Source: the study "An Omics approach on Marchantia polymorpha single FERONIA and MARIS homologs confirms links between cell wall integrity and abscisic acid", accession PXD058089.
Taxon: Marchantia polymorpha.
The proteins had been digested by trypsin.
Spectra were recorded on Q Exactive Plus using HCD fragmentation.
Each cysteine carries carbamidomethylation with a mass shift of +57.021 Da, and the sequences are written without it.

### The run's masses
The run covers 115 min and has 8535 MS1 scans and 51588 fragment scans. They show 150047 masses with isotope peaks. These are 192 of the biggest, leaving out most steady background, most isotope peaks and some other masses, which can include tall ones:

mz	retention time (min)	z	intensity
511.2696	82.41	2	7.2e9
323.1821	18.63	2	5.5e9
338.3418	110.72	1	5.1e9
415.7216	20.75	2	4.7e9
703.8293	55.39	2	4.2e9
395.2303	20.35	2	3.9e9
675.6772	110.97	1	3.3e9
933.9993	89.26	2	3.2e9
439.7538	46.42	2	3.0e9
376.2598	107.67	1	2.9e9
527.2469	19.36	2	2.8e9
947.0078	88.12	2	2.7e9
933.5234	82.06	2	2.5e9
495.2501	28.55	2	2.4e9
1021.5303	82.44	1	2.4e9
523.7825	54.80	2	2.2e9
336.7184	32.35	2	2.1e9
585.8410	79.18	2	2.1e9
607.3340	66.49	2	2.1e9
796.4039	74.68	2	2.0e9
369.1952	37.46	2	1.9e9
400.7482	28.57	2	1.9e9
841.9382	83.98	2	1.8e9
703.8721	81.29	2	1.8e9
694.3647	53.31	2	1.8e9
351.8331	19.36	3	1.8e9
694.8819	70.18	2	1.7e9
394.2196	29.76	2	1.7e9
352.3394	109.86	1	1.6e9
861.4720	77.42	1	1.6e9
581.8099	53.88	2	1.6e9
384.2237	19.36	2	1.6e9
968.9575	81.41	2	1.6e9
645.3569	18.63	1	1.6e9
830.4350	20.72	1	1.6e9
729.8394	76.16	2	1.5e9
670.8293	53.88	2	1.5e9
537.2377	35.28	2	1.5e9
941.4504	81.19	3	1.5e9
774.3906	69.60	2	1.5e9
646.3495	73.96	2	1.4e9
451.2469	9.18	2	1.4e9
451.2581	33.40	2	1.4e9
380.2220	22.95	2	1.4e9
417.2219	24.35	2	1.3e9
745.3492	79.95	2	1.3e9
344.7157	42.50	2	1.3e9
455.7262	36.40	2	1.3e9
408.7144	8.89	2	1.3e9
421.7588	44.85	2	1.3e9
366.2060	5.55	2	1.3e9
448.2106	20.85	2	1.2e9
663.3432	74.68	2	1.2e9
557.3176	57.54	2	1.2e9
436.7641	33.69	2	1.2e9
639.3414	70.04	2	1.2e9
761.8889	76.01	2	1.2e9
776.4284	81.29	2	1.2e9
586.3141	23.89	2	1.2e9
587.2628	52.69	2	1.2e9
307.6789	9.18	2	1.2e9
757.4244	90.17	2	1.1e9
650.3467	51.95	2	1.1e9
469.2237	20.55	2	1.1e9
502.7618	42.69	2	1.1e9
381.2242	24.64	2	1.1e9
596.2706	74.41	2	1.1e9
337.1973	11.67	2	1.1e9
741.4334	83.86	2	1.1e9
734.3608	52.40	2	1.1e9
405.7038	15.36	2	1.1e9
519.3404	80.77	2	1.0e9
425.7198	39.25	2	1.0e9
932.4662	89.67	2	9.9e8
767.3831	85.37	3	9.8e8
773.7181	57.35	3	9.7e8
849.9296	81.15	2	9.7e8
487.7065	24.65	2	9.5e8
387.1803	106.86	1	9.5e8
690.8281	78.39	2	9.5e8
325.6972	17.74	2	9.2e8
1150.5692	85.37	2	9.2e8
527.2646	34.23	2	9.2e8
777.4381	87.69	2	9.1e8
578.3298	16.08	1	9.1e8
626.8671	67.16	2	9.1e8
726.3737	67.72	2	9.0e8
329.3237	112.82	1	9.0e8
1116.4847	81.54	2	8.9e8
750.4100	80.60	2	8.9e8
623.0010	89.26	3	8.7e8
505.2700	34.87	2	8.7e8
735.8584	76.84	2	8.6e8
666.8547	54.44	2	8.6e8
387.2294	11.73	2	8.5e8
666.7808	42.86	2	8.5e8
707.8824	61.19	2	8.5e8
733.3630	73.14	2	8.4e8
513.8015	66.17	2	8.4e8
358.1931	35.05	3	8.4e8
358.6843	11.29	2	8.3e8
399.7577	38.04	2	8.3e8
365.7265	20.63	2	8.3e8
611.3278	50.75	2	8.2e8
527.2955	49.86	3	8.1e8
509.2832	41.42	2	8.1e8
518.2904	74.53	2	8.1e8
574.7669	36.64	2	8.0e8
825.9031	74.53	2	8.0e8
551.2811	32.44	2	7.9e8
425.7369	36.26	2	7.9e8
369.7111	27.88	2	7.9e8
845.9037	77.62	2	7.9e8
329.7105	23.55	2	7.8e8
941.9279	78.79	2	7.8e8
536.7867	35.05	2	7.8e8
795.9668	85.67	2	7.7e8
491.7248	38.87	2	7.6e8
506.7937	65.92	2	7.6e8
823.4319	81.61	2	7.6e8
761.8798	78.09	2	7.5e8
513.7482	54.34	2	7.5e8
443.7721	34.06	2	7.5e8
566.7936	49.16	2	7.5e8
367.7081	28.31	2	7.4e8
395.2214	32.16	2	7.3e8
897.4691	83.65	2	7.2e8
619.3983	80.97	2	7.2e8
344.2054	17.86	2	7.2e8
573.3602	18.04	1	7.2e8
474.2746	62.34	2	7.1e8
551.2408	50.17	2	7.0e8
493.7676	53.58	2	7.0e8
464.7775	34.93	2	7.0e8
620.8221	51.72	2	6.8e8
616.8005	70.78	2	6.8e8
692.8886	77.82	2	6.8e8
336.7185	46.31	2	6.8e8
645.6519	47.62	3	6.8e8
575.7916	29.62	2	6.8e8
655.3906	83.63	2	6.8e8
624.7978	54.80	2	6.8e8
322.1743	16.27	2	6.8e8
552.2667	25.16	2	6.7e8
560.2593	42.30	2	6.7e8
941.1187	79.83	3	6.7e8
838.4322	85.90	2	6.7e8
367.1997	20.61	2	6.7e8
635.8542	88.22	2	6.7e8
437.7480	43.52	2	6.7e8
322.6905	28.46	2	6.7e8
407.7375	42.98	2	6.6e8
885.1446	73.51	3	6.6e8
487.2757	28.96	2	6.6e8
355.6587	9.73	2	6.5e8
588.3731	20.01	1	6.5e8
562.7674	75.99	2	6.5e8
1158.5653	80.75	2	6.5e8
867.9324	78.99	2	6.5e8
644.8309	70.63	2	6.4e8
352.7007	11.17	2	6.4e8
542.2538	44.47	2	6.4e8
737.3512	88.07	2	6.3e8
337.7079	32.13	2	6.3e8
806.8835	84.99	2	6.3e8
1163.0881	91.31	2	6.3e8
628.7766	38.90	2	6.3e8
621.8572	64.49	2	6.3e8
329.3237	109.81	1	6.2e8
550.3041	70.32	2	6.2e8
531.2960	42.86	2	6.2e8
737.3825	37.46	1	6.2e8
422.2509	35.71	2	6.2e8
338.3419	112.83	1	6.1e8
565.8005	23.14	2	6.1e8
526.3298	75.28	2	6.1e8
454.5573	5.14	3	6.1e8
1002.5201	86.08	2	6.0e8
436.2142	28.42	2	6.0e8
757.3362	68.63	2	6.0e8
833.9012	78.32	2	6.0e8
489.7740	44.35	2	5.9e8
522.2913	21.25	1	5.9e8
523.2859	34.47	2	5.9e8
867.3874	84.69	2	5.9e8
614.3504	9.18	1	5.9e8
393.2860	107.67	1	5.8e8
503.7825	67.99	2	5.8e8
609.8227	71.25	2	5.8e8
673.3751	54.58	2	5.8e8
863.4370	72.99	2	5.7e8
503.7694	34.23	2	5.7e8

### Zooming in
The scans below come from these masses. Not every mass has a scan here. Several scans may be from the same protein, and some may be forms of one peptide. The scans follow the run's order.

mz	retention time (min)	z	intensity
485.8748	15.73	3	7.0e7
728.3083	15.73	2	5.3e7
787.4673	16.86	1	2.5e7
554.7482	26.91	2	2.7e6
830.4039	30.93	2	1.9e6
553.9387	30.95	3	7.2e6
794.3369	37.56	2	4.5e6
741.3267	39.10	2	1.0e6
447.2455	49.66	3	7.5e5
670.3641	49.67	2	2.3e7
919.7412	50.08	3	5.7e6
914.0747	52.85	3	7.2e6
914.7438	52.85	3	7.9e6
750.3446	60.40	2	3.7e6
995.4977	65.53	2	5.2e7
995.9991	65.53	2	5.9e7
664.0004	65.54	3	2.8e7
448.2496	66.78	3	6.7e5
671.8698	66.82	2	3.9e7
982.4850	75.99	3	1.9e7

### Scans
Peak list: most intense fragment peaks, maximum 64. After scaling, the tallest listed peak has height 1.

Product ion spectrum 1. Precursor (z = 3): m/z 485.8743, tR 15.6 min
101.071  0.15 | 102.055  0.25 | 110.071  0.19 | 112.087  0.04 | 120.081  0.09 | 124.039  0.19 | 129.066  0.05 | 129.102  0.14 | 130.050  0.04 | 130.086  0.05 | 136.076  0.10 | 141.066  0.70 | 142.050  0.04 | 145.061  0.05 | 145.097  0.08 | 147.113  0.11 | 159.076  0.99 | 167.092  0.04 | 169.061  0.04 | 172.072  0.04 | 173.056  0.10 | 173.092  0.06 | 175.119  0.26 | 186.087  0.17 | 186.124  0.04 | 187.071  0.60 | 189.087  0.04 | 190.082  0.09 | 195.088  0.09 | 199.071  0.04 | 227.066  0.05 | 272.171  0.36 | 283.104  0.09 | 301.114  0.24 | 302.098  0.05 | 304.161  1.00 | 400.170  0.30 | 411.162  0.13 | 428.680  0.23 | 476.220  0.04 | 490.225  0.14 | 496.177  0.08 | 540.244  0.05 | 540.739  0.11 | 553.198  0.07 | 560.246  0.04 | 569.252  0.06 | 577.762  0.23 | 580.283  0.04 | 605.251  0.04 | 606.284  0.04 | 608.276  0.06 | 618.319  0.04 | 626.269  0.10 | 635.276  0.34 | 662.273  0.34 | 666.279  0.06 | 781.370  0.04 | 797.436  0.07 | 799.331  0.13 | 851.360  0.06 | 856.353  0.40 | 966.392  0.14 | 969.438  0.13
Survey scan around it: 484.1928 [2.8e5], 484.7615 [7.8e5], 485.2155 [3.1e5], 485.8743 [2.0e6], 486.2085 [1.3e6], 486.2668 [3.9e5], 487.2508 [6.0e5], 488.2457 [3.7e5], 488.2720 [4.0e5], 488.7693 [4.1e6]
Annotation: 101.071 Imm-Q | 102.055 Imm-E | 110.071 Imm-H | 112.087 Imm-R-NH3 | 145.061 internal DG-CO | 159.076 a(2) | 167.092 internal GH-CO | 169.061 b(2)-H2O | 173.056 internal DG | 175.119 y(1) | 186.087 internal GQ | 187.071 b(2) | 195.088 internal GH | 301.114 internal DGQ | 302.098 b(3) | 304.161 y(2) | 400.170 y(7)^2+ | 428.680 y(8)^2+ | 476.220 y(9)-H2O^2+ | 490.225 y(4) | 540.244 y(10)-H2O^2+ | 540.739 y(10)-NH3^2+ | 569.252 y(11)-NH3^2+ | 577.762 y(11)^2+ | 605.251 y(5) | 626.269 y(12)-H2O^2+ | 635.276 y(12)^2+ | 662.273 y(6) | 799.331 y(7) | 851.360 b(9) | 856.353 y(8) | 966.392 b(10) | 969.438 y(9)
Putative peptide: GEDGQLGHGDADER (confident)
Source protein: RCC1-like domain-containing protein (MARPO_0023s0125, A0A2R6XCI8)

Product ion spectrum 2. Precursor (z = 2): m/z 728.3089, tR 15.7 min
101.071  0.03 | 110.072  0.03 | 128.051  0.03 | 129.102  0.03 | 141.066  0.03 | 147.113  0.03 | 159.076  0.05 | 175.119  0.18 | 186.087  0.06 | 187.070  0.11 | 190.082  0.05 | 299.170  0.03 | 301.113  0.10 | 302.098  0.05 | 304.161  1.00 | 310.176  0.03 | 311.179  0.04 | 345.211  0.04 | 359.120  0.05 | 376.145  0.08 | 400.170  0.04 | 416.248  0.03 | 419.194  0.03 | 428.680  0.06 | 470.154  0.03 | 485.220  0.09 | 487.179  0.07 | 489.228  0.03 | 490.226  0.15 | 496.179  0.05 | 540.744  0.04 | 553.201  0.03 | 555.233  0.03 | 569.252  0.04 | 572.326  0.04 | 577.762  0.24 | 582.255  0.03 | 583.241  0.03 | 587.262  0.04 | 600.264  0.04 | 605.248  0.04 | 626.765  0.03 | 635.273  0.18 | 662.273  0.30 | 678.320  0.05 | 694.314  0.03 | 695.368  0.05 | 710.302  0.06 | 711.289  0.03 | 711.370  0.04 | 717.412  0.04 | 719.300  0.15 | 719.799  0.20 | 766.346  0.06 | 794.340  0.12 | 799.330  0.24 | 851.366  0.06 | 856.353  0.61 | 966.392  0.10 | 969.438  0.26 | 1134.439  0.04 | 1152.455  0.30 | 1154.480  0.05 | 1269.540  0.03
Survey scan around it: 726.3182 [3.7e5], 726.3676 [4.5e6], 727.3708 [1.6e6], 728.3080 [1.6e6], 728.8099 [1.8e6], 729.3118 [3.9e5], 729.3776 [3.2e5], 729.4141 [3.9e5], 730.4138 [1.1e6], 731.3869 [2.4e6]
Same neutral mass as scan 1, at another charge and at about the same time. Shared peaks include that scan's y(6), y(7), y(7)^2+, y(8), y(8)^2+, y(9), y(11)^2+ and y(12)^2+.
Annotation: 101.071 Imm-Q | 110.072 Imm-H | 159.076 a(2) | 175.119 y(1) | 186.087 internal GQ | 187.070 b(2) | 299.170 internal GQL | 301.113 internal DGQ | 302.098 b(3) | 304.161 y(2) | 359.120 b(4) | 400.170 y(7)^2+ | 428.680 y(8)^2+ | 470.154 b(5)-NH3 | 485.220 y(9)^2+ | 487.179 b(5) | 490.226 y(4) | 540.744 y(10)-NH3^2+ | 569.252 y(11)-NH3^2+ | 577.762 y(11)^2+ | 582.255 b(6)-H2O | 583.241 b(6)-NH3 | 600.264 b(6) | 605.248 y(5) | 626.765 y(12)-NH3^2+ | 635.273 y(12)^2+ | 662.273 y(6) | 719.300 precursor-H2O^2+ | 719.799 precursor-NH3^2+ | 766.346 a(8) | 794.340 b(8) | 799.330 y(7) | 851.366 b(9) | 856.353 y(8) | 966.392 b(10) | 969.438 y(9) | 1134.439 b(12)-H2O | 1152.455 b(12) | 1269.540 y(12)
Putative peptide: GEDGQLGHGDADER (confident)
Source protein: RCC1-like domain-containing protein (MARPO_0023s0125, A0A2R6XCI8)

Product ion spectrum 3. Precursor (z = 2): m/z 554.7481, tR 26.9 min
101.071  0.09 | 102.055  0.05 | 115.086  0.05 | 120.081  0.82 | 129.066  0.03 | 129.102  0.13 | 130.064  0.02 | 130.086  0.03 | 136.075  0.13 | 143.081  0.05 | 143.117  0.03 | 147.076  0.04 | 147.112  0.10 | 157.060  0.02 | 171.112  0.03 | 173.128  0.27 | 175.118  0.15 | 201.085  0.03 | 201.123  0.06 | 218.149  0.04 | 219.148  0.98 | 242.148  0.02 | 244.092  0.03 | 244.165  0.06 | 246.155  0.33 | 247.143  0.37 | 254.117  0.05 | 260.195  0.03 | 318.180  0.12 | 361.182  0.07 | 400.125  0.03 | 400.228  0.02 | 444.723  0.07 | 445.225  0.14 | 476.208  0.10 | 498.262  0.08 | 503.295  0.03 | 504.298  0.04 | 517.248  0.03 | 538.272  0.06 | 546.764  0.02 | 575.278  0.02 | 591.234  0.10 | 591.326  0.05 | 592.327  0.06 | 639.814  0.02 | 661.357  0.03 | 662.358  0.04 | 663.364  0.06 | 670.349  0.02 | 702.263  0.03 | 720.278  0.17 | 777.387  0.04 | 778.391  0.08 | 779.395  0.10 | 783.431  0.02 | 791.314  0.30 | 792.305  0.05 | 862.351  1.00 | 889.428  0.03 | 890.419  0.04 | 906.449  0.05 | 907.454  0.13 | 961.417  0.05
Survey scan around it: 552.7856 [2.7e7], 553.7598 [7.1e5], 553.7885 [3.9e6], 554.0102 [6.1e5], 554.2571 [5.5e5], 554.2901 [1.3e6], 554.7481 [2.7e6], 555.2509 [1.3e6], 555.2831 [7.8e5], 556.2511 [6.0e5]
Annotation: 102.055 Imm-E | 115.086 internal AA-CO | 120.081 Imm-F | 143.081 internal AA | 143.117 internal VA-CO | 171.112 internal VA | 175.118 y(1) | 201.085 internal AE | 219.148 a(2) | 242.148 internal VAA | 246.155 y(2) | 247.143 b(2) | 318.180 b(3) | 361.182 y(3) | 476.208 y(4) | 591.234 y(5) | 702.263 y(6)-H2O | 720.278 y(6) | 791.314 y(7) | 862.351 y(8) | 961.417 y(9)
Putative peptide: FVAAEDDDAR (confident)
Source protein: DCD domain-containing protein (Mp_1g14410, A0AAF6AQ39)

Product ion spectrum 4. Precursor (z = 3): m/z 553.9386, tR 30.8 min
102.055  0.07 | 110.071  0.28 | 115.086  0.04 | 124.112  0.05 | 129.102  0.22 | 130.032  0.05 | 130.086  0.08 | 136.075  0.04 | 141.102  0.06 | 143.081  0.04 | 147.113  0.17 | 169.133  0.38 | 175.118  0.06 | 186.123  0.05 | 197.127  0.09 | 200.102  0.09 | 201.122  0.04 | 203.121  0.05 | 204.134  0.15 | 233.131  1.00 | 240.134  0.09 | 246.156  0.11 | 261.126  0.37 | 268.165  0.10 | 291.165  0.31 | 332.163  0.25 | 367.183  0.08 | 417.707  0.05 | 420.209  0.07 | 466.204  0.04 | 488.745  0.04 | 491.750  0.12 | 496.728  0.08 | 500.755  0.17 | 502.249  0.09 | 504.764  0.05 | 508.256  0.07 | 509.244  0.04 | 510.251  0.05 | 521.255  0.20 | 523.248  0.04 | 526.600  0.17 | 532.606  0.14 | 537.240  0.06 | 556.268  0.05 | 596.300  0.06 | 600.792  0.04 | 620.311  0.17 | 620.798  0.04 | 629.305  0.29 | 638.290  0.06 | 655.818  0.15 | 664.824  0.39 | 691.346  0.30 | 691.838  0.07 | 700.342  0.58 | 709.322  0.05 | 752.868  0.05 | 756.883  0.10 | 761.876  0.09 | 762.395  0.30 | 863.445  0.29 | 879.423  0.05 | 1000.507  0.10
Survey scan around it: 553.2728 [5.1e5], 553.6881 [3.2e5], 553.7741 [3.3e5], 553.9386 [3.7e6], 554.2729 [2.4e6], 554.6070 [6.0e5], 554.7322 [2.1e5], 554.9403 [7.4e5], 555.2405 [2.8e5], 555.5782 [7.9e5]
Annotation: 102.055 Imm-E | 110.071 Imm-H | 115.086 internal AA-CO | 129.102 y(1)-H2O | 130.086 y(1)-NH3 | 143.081 internal AA | 147.113 y(1) | 186.123 y(2)-H2O | 197.127 b(2)-CH4SO | 200.102 internal AAG | 201.122 internal VT | 204.134 y(2) | 233.131 a(2) | 261.126 b(2) | 268.165 b(3)-CH4SO | 291.165 y(3) | 332.163 b(3) | 420.209 y(4) | 491.750 y(10)-H2O^2+ | 500.755 y(10)^2+ | 521.255 y(5) | 532.606 precursor-CH4SO^3+ | 556.268 y(11)-H2O^2+ | 596.300 b(7)-CH4SO | 600.792 y(12)^2+ | 620.798 b(13)^2+ | 629.305 y(13)^2+ | 655.818 y(14)-H2O^2+ | 664.824 y(14)^2+ | 700.342 y(15)^2+ | 756.883 y(16)^2+ | 762.395 y(8) | 863.445 y(9) | 1000.507 y(10)
Putative peptide: M[Oxidation]LAAGAEHTAAVTESGK (confident)
Source protein: RCC1-like domain-containing protein (MARPO_0023s0125, A0A2R6XCI8)

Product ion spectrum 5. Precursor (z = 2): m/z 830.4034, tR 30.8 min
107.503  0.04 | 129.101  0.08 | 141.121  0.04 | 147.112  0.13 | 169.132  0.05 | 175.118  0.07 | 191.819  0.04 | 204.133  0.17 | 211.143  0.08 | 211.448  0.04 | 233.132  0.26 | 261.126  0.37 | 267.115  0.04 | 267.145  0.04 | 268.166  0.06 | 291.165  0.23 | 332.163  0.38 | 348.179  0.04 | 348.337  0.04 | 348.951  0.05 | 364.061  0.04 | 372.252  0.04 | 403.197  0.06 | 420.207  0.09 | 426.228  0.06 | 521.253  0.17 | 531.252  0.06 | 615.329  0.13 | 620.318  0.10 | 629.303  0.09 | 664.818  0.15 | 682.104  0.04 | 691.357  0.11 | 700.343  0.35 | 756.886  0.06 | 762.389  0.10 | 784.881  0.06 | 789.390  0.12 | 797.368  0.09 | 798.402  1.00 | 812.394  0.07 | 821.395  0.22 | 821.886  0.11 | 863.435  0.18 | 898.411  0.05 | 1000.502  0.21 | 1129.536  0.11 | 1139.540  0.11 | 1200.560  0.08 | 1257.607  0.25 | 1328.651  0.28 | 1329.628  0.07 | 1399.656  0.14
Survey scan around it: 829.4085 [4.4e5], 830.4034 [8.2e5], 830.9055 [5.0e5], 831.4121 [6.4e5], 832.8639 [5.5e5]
Same neutral mass as scan 4, in a different charge state and at about the same time. The peaks in common include that scan's y(5), y(8), y(9), y(10), y(13)^2+, y(14)^2+, y(15)^2+ and y(16)^2+.
Annotation: 129.101 y(1)-H2O | 147.112 y(1) | 204.133 y(2) | 233.132 a(2) | 261.126 b(2) | 268.166 b(3)-CH4SO | 291.165 y(3) | 332.163 b(3) | 403.197 b(4) | 420.207 y(4) | 521.253 y(5) | 531.252 b(6) | 620.318 y(6) | 629.303 y(13)^2+ | 664.818 y(14)^2+ | 691.357 y(7) | 700.343 y(15)^2+ | 756.886 y(16)^2+ | 762.389 y(8) | 797.368 b(8) | 798.402 precursor-CH4SO^2+ | 821.395 precursor-H2O^2+ | 821.886 precursor-NH3^2+ | 863.435 y(9) | 898.411 b(9) | 1000.502 y(10) | 1129.536 y(11) | 1139.540 b(12) | 1200.560 y(12) | 1257.607 y(13) | 1328.651 y(14) | 1399.656 y(15)
Putative peptide: M[Oxidation]LAAGAEHTAAVTESGK (confident)
Source protein: RCC1-like domain-containing protein (MARPO_0023s0125, A0A2R6XCI8)

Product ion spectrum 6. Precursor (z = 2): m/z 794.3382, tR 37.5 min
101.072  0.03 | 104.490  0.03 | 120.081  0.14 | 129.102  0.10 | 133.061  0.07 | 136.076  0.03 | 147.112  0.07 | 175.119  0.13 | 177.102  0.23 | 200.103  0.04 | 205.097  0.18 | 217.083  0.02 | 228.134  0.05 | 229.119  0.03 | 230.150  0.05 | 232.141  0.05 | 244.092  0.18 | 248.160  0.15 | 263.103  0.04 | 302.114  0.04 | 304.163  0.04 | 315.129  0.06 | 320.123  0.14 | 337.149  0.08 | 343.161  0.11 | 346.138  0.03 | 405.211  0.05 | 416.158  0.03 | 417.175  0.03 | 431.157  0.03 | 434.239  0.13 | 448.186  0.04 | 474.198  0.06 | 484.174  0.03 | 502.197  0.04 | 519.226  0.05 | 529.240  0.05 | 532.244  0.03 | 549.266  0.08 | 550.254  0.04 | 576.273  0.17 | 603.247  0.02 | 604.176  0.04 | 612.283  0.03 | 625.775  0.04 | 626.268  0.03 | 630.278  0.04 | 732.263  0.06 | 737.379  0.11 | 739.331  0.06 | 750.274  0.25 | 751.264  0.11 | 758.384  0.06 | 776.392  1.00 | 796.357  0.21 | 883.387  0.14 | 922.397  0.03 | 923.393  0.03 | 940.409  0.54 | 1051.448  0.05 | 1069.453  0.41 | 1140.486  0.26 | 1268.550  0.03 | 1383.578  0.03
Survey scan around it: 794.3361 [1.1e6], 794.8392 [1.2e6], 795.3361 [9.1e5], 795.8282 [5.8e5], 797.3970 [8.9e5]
Annotation: 101.072 Imm-Q | 120.081 Imm-F | 136.076 Imm-Y | 175.119 y(1) | 177.102 a(2) | 200.103 internal QA | 205.097 b(2) | 244.092 internal DQ | 263.103 internal FD | 302.114 b(3)-H2O | 304.163 y(2) | 315.129 internal DQA | 320.123 b(3) | 405.211 y(3) | 431.157 b(4)-NH3 | 448.186 b(4) | 502.197 b(5)-NH3 | 519.226 b(5) | 576.273 y(5) | 625.775 y(12)-H2O^2+ | 626.268 y(12)-NH3^2+ | 739.331 y(6) | 796.357 y(7) | 883.387 y(8) | 922.397 y(9)-H2O | 923.393 y(9)-NH3 | 940.409 y(9) | 1051.448 y(10)-H2O | 1069.453 y(10) | 1140.486 y(11) | 1268.550 y(12) | 1383.578 y(13)
Putative peptide: GFDQAEGSGYGNTER (confident)
Source protein: DCD domain-containing protein (Mp_1g14410, A0AAF6AQ39)

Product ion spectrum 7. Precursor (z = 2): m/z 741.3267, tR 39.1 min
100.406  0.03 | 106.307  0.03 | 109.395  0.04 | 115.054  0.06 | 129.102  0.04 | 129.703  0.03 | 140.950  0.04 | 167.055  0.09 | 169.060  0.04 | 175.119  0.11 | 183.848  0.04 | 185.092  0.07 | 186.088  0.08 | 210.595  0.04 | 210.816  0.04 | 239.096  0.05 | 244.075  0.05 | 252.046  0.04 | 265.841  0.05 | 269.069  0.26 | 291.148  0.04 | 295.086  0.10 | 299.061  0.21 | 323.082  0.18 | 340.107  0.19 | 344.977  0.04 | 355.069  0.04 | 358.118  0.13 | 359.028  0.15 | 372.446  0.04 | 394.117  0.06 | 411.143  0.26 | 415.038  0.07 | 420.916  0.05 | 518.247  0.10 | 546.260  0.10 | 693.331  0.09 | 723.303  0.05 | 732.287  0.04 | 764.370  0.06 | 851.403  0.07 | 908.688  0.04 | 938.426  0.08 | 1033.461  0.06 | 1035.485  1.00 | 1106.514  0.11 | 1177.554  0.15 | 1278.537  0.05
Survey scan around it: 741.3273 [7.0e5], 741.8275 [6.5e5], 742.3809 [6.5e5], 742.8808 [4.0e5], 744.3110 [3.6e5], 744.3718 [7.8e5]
Annotation: -
Putative peptide: none found

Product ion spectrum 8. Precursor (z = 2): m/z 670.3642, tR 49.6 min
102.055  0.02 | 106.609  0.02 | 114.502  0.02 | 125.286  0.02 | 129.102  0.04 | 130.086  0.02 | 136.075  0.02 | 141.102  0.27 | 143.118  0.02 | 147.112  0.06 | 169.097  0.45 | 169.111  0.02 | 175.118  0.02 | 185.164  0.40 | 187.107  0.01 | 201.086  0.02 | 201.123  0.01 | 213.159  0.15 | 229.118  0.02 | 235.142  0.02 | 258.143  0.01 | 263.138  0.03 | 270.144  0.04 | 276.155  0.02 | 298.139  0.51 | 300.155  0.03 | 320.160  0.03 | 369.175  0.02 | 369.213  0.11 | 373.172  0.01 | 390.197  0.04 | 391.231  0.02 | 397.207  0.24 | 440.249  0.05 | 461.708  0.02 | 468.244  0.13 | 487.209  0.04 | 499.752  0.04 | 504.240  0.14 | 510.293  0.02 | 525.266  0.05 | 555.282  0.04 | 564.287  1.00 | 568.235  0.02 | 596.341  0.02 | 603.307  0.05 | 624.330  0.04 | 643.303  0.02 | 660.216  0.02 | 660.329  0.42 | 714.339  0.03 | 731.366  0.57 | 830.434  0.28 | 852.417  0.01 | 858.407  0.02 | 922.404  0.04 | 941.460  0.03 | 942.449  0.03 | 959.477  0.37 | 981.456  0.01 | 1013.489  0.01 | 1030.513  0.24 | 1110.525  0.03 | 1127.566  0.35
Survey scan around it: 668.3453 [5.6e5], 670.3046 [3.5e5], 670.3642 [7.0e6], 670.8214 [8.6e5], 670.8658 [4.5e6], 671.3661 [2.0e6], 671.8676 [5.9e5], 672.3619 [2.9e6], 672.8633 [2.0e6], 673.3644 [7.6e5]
Annotation: 102.055 Imm-E | 129.102 y(1)-H2O | 130.086 y(1)-NH3 | 141.102 internal PA-CO | 147.112 y(1) | 169.097 internal PA | 185.164 a(2) | 201.086 internal AE | 201.123 internal EV-CO | 213.159 b(2) | 229.118 internal EV | 258.143 y(2)-H2O | 276.155 y(2) | 298.139 internal PAE | 300.155 internal AEV | 373.172 y(3)-NH3 | 390.197 y(3) | 397.207 internal VPAE | 468.244 internal PAEVA | 487.209 y(4)-NH3 | 504.240 y(4) | 510.293 b(5) | 525.266 internal PAEVAG | 555.282 y(11)-H2O^2+ | 564.287 y(11)^2+ | 603.307 y(5) | 643.303 y(6)-NH3 | 660.329 y(6) | 714.339 y(7)-NH3 | 731.366 y(7) | 830.434 y(8) | 941.460 y(9)-H2O | 942.449 y(9)-NH3 | 959.477 y(9) | 1013.489 y(10)-NH3 | 1030.513 y(10) | 1127.566 y(11)
Putative peptide: LVPAEVAGVNNEK (confident)
Source protein: RCC1-like domain-containing protein (MARPO_0023s0125, A0A2R6XCI8)

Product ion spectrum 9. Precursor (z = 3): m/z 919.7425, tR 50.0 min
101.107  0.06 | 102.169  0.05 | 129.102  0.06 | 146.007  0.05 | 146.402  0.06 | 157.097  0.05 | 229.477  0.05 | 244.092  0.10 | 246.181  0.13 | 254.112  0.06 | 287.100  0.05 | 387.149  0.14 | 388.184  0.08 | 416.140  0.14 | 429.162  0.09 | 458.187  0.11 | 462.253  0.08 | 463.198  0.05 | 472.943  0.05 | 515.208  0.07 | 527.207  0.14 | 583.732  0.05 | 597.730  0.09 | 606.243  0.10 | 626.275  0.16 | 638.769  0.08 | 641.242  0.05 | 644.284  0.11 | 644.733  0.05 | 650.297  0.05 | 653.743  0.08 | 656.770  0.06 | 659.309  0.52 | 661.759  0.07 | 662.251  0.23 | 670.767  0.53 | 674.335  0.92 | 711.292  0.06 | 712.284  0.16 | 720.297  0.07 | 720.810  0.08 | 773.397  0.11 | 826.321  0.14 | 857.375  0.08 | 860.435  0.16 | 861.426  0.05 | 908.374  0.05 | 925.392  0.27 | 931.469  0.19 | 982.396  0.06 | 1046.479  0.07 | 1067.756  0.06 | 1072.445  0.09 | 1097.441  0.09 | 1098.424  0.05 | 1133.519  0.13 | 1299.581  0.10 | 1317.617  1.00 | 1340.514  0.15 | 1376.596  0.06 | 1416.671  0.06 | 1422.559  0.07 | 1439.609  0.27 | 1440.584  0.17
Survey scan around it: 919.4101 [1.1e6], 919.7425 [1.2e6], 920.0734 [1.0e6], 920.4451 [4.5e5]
Annotation: 101.107 Imm-K | 129.102 y(1)-H2O | 157.097 internal VG | 244.092 internal NE | 246.181 y(2) | 387.149 internal PSSD | 416.140 internal GDNE | 429.162 internal PDTD | 458.187 internal DNEV | 462.253 y(4) | 463.198 b(8)^2+ | 527.207 b(4) | 597.730 b(11)-NH3^2+ | 606.243 b(11)^2+ | 641.242 b(5) | 650.297 y(13)-H2O^2+ | 659.309 y(13)^2+ | 661.759 b(12)-H2O^2+ | 662.251 b(12)-NH3^2+ | 670.767 b(12)^2+ | 674.335 y(6) | 711.292 b(13)-H2O^2+ | 712.284 b(6) | 720.297 b(13)^2+ | 773.397 y(7) | 826.321 b(7) | 860.435 y(8) | 908.374 b(8)-NH3 | 925.392 b(8) | 931.469 y(9) | 1046.479 y(10) | 1097.441 b(10) | 1133.519 y(11) | 1299.581 y(13)-H2O | 1317.617 y(13) | 1340.514 b(12) | 1416.671 y(14) | 1422.559 b(13)-NH3 | 1439.609 b(13)
Putative peptide: NM[Oxidation]HQNANVGDNEVPSSDASVPDTDVK selected as M+1 (fairly confident) / NMH[Oxidation]QNANVGDNEVPSSDASVPDTDVK selected as M+1 (doubtful)
Source protein: RCC1-like domain-containing protein (MARPO_0023s0125, A0A2R6XCI8)

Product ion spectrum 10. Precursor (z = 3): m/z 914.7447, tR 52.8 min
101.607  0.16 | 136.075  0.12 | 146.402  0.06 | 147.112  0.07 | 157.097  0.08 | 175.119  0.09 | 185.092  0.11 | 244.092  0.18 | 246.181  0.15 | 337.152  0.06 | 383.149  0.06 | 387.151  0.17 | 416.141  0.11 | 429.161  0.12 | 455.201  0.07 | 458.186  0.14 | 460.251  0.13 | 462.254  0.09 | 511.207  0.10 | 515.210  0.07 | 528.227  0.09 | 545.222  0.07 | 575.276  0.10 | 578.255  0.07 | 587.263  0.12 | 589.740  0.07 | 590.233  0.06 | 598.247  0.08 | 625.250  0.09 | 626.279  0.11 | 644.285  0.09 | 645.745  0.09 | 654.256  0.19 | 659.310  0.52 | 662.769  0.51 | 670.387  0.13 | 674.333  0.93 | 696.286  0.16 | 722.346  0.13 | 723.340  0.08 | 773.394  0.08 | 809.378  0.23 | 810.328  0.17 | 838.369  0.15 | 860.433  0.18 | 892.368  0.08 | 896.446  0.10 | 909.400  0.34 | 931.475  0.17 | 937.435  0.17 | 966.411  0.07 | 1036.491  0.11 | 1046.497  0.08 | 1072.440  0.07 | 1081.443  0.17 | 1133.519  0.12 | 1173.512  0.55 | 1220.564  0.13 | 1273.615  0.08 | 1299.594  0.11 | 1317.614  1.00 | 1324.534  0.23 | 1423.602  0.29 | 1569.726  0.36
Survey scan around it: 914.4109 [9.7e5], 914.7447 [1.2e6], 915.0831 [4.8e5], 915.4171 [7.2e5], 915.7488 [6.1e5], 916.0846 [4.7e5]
Annotation: 147.112 y(1) | 157.097 internal VG | 185.092 internal PS | 244.092 internal NE | 246.181 y(2) | 383.149 b(3) | 387.151 internal PSSD | 416.141 internal GDNE | 429.161 internal PDTD | 455.201 b(8)^2+ | 458.186 internal DNEV | 462.254 y(4) | 511.207 b(4) | 528.227 internal PDTDV | 545.222 internal PSSDAS | 589.740 b(11)-NH3^2+ | 598.247 b(11)^2+ | 625.250 b(5) | 654.256 b(12)-NH3^2+ | 659.310 y(13)^2+ | 662.769 b(12)^2+ | 674.333 y(6) | 696.286 b(6) | 773.394 y(7) | 810.328 b(7) | 860.433 y(8) | 892.368 b(8)-NH3 | 909.400 b(8) | 931.475 y(9) | 966.411 b(9) | 1046.497 y(10) | 1081.443 b(10) | 1133.519 y(11) | 1220.564 y(12) | 1299.594 y(13)-H2O | 1317.614 y(13) | 1324.534 b(12) | 1423.602 b(13)
Putative peptide: NMHQNANVGDNEVPSSDASVPDTDVK selected as M+2 (confident)
Source protein: RCC1-like domain-containing protein (MARPO_0023s0125, A0A2R6XCI8)

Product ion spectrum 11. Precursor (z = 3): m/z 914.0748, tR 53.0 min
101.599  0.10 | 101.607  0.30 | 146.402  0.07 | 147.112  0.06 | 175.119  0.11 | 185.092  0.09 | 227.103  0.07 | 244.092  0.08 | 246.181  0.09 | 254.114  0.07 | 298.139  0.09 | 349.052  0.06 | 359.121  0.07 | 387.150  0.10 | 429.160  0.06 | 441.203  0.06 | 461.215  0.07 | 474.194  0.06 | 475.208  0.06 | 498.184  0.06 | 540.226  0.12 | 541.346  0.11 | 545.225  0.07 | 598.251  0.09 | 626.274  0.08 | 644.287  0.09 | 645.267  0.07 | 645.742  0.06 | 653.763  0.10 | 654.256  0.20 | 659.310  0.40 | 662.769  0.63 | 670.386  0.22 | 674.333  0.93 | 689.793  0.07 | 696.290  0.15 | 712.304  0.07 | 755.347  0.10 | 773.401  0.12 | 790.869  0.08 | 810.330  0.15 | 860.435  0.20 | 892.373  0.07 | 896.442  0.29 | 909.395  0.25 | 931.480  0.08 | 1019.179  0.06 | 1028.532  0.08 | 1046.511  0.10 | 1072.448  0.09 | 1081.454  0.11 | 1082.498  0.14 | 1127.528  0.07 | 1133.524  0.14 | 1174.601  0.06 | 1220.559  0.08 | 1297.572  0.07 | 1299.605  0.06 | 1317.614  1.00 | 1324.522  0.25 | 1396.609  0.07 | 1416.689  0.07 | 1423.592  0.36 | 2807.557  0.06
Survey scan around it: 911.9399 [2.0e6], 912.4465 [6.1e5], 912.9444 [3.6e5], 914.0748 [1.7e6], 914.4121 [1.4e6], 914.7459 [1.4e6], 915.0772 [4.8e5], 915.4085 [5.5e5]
Annotation: 147.112 y(1) | 185.092 internal PS | 244.092 internal NE | 246.181 y(2) | 359.121 internal DNE | 387.150 internal PSSD | 429.160 internal PDTD | 475.208 b(9)-NH3^2+ | 598.251 b(11)^2+ | 653.763 b(12)-H2O^2+ | 654.256 b(12)-NH3^2+ | 659.310 y(13)^2+ | 662.769 b(12)^2+ | 674.333 y(6) | 696.290 b(6) | 712.304 b(13)^2+ | 773.401 y(7) | 810.330 b(7) | 860.435 y(8) | 892.373 b(8)-NH3 | 909.395 b(8) | 931.480 y(9) | 1046.511 y(10) | 1081.454 b(10) | 1133.524 y(11) | 1220.559 y(12) | 1297.572 b(25)^2+ | 1299.605 y(13)-H2O | 1317.614 y(13) | 1324.522 b(12) | 1416.689 y(14) | 1423.592 b(13)
Putative peptide: NMHQNANVGDNEVPSSDASVPDTDVK (confident)
Source protein: RCC1-like domain-containing protein (MARPO_0023s0125, A0A2R6XCI8)

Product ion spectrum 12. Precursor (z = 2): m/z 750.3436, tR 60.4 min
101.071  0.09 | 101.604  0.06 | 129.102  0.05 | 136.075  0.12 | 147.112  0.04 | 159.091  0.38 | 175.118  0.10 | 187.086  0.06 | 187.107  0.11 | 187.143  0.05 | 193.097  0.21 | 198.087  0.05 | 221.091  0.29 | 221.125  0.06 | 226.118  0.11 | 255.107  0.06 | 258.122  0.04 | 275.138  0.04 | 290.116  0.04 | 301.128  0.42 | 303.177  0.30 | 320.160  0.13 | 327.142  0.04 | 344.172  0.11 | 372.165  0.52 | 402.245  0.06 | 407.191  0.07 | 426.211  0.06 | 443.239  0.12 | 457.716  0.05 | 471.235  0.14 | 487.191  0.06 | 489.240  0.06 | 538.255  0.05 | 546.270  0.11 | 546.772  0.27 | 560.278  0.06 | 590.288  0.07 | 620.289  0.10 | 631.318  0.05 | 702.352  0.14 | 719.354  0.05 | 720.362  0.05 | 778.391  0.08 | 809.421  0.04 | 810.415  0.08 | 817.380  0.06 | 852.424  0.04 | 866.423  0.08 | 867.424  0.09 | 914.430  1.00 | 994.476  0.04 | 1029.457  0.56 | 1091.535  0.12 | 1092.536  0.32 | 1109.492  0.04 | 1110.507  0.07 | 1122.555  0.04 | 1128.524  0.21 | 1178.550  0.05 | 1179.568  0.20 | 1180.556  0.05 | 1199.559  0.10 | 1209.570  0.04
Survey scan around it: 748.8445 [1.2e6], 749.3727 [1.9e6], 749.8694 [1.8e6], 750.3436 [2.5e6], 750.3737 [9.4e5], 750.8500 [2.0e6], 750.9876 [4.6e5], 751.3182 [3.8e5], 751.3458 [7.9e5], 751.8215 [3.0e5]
Annotation: 101.071 Imm-Q | 159.091 Imm-W | 175.118 y(1) | 258.122 internal WA | 301.128 b(3) | 303.177 y(2) | 344.172 a(4) | 372.165 b(4) | 443.239 a(5) | 457.716 y(9)^2+ | 471.235 b(5) | 489.240 y(4) | 560.278 y(5) | 631.318 y(6) | 702.352 y(7) | 817.380 y(8) | 914.430 y(9) | 1029.457 y(10) | 1110.507 y(11)-H2O | 1128.524 y(11) | 1199.559 y(12)
Putative peptide: GGWAVDPDAAAADQR (fairly confident)
Source protein: Protein kinase domain-containing protein (AXG93_167s1230, A0A176WQN0)

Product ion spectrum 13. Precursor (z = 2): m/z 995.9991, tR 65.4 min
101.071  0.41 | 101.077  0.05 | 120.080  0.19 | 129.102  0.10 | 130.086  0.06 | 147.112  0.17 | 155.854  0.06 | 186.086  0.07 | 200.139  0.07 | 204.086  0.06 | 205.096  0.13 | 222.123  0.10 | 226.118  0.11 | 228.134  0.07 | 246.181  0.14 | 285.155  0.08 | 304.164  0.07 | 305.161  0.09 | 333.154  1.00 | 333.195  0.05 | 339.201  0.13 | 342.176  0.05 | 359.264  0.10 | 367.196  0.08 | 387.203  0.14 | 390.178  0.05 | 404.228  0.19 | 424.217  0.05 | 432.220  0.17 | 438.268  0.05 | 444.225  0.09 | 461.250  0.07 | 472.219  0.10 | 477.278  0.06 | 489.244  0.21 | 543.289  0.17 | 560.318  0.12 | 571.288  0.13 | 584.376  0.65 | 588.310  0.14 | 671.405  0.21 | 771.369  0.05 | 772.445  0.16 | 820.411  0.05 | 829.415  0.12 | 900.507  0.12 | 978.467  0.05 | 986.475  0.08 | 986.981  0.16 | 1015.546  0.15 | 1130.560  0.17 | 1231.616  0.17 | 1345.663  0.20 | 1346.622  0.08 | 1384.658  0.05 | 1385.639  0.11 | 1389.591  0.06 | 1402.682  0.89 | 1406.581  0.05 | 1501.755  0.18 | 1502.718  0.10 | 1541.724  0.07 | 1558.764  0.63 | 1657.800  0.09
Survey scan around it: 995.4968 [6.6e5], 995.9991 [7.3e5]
Annotation: 101.071 Imm-Q | 120.080 Imm-F | 129.102 y(1)-H2O | 130.086 y(1)-NH3 | 147.112 y(1) | 186.086 internal GQ | 200.139 internal QV-CO | 205.096 b(2) | 226.118 internal PQ | 228.134 internal QV | 246.181 y(2) | 285.155 internal GQV | 305.161 a(3) | 333.154 b(3) | 339.201 internal PQL | 342.176 internal GQVG | 359.264 y(3) | 404.228 a(4) | 432.220 b(4) | 438.268 internal PQLV | 461.250 a(5) | 472.219 b(5)-NH3 | 489.244 b(5) | 560.318 a(6) | 571.288 b(6)-NH3 | 584.376 y(5) | 588.310 b(6) | 671.405 y(6) | 771.369 y(15)-NH3^2+ | 772.445 y(7) | 820.411 y(16)-H2O^2+ | 829.415 y(16)^2+ | 900.507 y(8) | 986.475 precursor-H2O^2+ | 986.981 precursor-NH3^2+ | 1015.546 y(9) | 1130.560 y(10) | 1231.616 y(11) | 1345.663 y(12) | 1384.658 y(13)-H2O | 1385.639 y(13)-NH3 | 1389.591 b(14)-NH3 | 1402.682 y(13) | 1501.755 y(14) | 1541.724 y(15)-NH3 | 1558.764 y(15)
Putative peptide: FGQVGVGNTDDQTSPQLVK selected as M+1 (confident)
Source protein: RCC1-like domain-containing protein (MARPO_0023s0125, A0A2R6XCI8)

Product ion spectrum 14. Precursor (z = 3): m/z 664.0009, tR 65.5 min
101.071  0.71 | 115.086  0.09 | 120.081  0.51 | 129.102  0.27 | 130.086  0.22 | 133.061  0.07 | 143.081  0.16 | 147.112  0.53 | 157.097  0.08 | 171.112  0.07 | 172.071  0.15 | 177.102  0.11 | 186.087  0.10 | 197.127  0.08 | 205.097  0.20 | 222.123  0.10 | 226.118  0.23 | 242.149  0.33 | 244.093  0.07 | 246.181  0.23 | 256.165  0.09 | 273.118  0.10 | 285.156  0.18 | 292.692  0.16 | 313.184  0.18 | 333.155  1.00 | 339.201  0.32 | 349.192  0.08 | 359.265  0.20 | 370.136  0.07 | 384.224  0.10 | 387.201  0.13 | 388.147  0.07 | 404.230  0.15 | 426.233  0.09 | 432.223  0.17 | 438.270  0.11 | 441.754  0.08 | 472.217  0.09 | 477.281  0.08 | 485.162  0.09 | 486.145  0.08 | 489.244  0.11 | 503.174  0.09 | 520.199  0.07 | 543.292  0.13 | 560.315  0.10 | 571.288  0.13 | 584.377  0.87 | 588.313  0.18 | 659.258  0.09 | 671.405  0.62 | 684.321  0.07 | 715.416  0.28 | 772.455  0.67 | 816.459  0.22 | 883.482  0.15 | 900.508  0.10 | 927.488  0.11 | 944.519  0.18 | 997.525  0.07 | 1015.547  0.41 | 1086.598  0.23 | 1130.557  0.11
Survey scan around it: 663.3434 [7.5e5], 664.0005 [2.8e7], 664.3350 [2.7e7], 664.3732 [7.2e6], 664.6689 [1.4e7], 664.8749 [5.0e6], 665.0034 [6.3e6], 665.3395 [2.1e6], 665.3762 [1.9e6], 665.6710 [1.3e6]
Annotation: 101.071 Imm-Q | 120.081 Imm-F | 129.102 y(1)-H2O | 130.086 y(1)-NH3 | 147.112 y(1) | 157.097 internal VG | 172.071 internal GN | 177.102 a(2) | 186.087 internal GQ | 205.097 b(2) | 226.118 internal PQ | 244.093 internal DQ | 246.181 y(2) | 256.165 internal VGV | 273.118 internal GNT | 285.156 internal GQV | 292.692 y(5)^2+ | 333.155 b(3) | 339.201 internal PQL | 359.265 y(3) | 388.147 internal GNTD | 404.230 a(4) | 426.233 internal SPQL | 432.223 b(4) | 438.270 internal PQLV | 441.754 y(8)-H2O^2+ | 472.217 b(5)-NH3 | 489.244 b(5) | 560.315 a(6) | 571.288 b(6)-NH3 | 584.377 y(5) | 588.313 b(6) | 671.405 y(6) | 772.455 y(7) | 883.482 y(8)-NH3 | 900.508 y(8) | 997.525 y(9)-H2O | 1015.547 y(9) | 1130.557 y(10)
Putative peptide: FGQVGVGNTDDQTSPQLVK (confident)
Source protein: RCC1-like domain-containing protein (MARPO_0023s0125, A0A2R6XCI8)
Looks chimeric with: AAVAAQTPLGVMAK [z=2] - 143.081 b(2) | 242.149 b(3) | 313.184 b(4) | 349.192 y(3) | 384.224 b(5) | 715.416 y(7) | 816.459 y(8) | 944.519 y(9) | 1086.598 y(11)

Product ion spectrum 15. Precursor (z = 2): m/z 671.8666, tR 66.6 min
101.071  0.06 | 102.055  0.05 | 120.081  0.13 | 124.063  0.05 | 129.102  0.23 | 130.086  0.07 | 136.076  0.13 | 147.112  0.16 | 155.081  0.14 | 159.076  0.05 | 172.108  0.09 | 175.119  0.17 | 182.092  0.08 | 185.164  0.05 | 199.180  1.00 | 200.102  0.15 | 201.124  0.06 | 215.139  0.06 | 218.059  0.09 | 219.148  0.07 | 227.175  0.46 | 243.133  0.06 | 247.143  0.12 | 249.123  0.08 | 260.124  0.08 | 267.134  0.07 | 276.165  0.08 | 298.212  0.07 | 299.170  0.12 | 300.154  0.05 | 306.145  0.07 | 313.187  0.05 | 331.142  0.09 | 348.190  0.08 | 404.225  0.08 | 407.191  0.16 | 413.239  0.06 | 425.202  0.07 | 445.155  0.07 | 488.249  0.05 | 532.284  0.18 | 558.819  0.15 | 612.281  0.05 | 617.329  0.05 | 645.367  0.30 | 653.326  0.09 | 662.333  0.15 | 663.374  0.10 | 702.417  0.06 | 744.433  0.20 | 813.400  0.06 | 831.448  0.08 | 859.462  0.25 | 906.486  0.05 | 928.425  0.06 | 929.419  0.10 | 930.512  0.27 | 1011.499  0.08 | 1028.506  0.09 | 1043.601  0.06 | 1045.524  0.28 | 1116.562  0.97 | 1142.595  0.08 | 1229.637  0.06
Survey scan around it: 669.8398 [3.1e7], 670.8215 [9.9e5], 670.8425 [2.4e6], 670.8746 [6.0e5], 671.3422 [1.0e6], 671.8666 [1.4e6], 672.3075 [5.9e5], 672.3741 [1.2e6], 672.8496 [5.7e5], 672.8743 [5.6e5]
Annotation: 101.071 Imm-Q | 175.119 y(1) | 199.180 a(2) | 227.175 b(2) | 276.165 y(2) | 298.212 b(3) | 300.154 internal IAD | 404.225 y(3) | 413.239 b(4) | 532.284 y(4) | 645.367 y(5) | 744.433 y(6) | 859.462 y(7) | 1028.506 y(9)-NH3 | 1045.524 y(9) | 1116.562 y(10) | 1229.637 y(11)
Putative peptide: LIADADVLQQTR (fairly confident)
Source protein: Uncharacterized protein (MARPO_0465s0001, A0A2R6VYS1)

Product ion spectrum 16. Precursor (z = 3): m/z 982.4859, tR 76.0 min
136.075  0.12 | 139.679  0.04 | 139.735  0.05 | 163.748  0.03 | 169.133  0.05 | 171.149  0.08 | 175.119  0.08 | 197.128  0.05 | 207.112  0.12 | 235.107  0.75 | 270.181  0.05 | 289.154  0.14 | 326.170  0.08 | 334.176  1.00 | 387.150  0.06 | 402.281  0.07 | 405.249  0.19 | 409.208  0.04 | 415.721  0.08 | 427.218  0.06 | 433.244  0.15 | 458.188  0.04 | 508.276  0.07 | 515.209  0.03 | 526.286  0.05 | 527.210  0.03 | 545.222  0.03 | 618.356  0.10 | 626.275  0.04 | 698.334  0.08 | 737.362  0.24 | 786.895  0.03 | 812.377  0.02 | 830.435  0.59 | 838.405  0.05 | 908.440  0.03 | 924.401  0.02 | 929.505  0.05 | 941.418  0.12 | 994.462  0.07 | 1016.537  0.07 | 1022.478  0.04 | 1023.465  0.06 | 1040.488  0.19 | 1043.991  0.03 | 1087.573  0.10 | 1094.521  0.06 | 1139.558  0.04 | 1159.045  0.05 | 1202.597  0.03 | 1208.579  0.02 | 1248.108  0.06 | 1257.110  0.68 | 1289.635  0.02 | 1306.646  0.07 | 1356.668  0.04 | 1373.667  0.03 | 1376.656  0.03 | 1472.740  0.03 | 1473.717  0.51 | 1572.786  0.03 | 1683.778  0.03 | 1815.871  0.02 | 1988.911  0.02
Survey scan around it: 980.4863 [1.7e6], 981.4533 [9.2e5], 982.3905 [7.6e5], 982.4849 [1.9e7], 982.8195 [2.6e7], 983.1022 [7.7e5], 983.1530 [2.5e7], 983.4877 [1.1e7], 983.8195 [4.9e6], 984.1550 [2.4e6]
Annotation: 136.075 Imm-Y | 169.133 internal VP-CO | 175.119 y(1) | 197.128 internal VP | 207.112 a(2) | 235.107 b(2) | 270.181 internal AVV | 326.170 internal PVE | 334.176 b(3) | 387.150 internal PSSD | 402.281 y(3) | 405.249 a(4) | 415.721 y(7)^2+ | 427.218 internal PVET | 433.244 b(4) | 458.188 internal DNEV | 526.286 internal PVETV | 545.222 internal PSSDAS | 618.356 y(5) | 737.362 y(14)^2+ | 786.895 y(15)^2+ | 830.435 y(7) | 908.440 y(17)^2+ | 929.505 y(8) | 994.462 y(19)^2+ | 1016.537 y(9) | 1043.991 y(20)^2+ | 1087.573 y(10) | 1094.521 y(21)^2+ | 1159.045 y(22)^2+ | 1202.597 y(11) | 1208.579 y(23)^2+ | 1248.108 y(24)-H2O^2+ | 1257.110 y(24)^2+ | 1289.635 y(12) | 1306.646 y(25)^2+ | 1373.667 b(13) | 1376.656 y(13) | 1473.717 y(14) | 1572.786 y(15) | 1815.871 y(17)
Putative peptide: YAVVPVETVGDNEVPSSDASVPDTDVKR (confident)
Source protein: a variant or close relative of RCC1-like domain-containing protein (MARPO_0023s0125, A0A2R6XCI8)

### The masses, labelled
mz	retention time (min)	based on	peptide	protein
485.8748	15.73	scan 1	GEDGQLGHGDADER	RCC1-like domain-containing protein (A0A2R6XCI8)
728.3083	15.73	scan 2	GEDGQLGHGDADER	RCC1-like domain-containing protein (A0A2R6XCI8)
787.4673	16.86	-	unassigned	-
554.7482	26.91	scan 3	FVAAEDDDAR	DCD domain-containing protein (A0AAF6AQ39)
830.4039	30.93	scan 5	M[Oxidation]LAAGAEHTAAVTESGK	RCC1-like domain-containing protein (A0A2R6XCI8)
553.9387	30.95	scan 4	M[Oxidation]LAAGAEHTAAVTESGK	RCC1-like domain-containing protein (A0A2R6XCI8)
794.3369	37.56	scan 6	GFDQAEGSGYGNTER	DCD domain-containing protein (A0AAF6AQ39)
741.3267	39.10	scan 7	unassigned	-
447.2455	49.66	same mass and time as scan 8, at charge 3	LVPAEVAGVNNEK	RCC1-like domain-containing protein (A0A2R6XCI8)
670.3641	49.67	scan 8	LVPAEVAGVNNEK	RCC1-like domain-containing protein (A0A2R6XCI8)
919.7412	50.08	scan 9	NM[Oxidation]HQNANVGDNEVPSSDASVPDTDVK selected as M+1 (site uncertain)	RCC1-like domain-containing protein (A0A2R6XCI8)
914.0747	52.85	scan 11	NMHQNANVGDNEVPSSDASVPDTDVK	RCC1-like domain-containing protein (A0A2R6XCI8)
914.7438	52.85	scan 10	NMHQNANVGDNEVPSSDASVPDTDVK selected as M+2	RCC1-like domain-containing protein (A0A2R6XCI8)
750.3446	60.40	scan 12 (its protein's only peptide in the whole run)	GGWAVDPDAAAADQR	Protein kinase domain-containing protein (A0A176WQN0) (rests on one peptide)
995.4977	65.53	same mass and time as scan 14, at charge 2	FGQVGVGNTDDQTSPQLVK	RCC1-like domain-containing protein (A0A2R6XCI8)
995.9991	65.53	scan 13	FGQVGVGNTDDQTSPQLVK selected as M+1	RCC1-like domain-containing protein (A0A2R6XCI8)
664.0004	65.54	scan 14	FGQVGVGNTDDQTSPQLVK	RCC1-like domain-containing protein (A0A2R6XCI8)
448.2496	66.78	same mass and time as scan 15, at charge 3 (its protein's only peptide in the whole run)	LIADADVLQQTR	Uncharacterized protein (A0A2R6VYS1) (rests on one peptide)
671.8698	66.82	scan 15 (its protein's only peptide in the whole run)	LIADADVLQQTR	Uncharacterized protein (A0A2R6VYS1) (rests on one peptide)
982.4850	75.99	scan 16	YAVVPVETVGDNEVPSSDASVPDTDVKR	a variant or close relative of RCC1-like domain-containing protein (A0A2R6XCI8)

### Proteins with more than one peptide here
- Scans 1, 2, 4, 5, 8, 9, 10, 11, 13, 14 and 16: 6 peptides of RCC1-like domain-containing protein (MARPO_0023s0125, A0A2R6XCI8) or of its close relatives.
- Scans 3 and 6: 2 peptides of DCD domain-containing protein (Mp_1g14410, A0AAF6AQ39). These scans cover residues 84-98 and 712-721 of its 991 residues.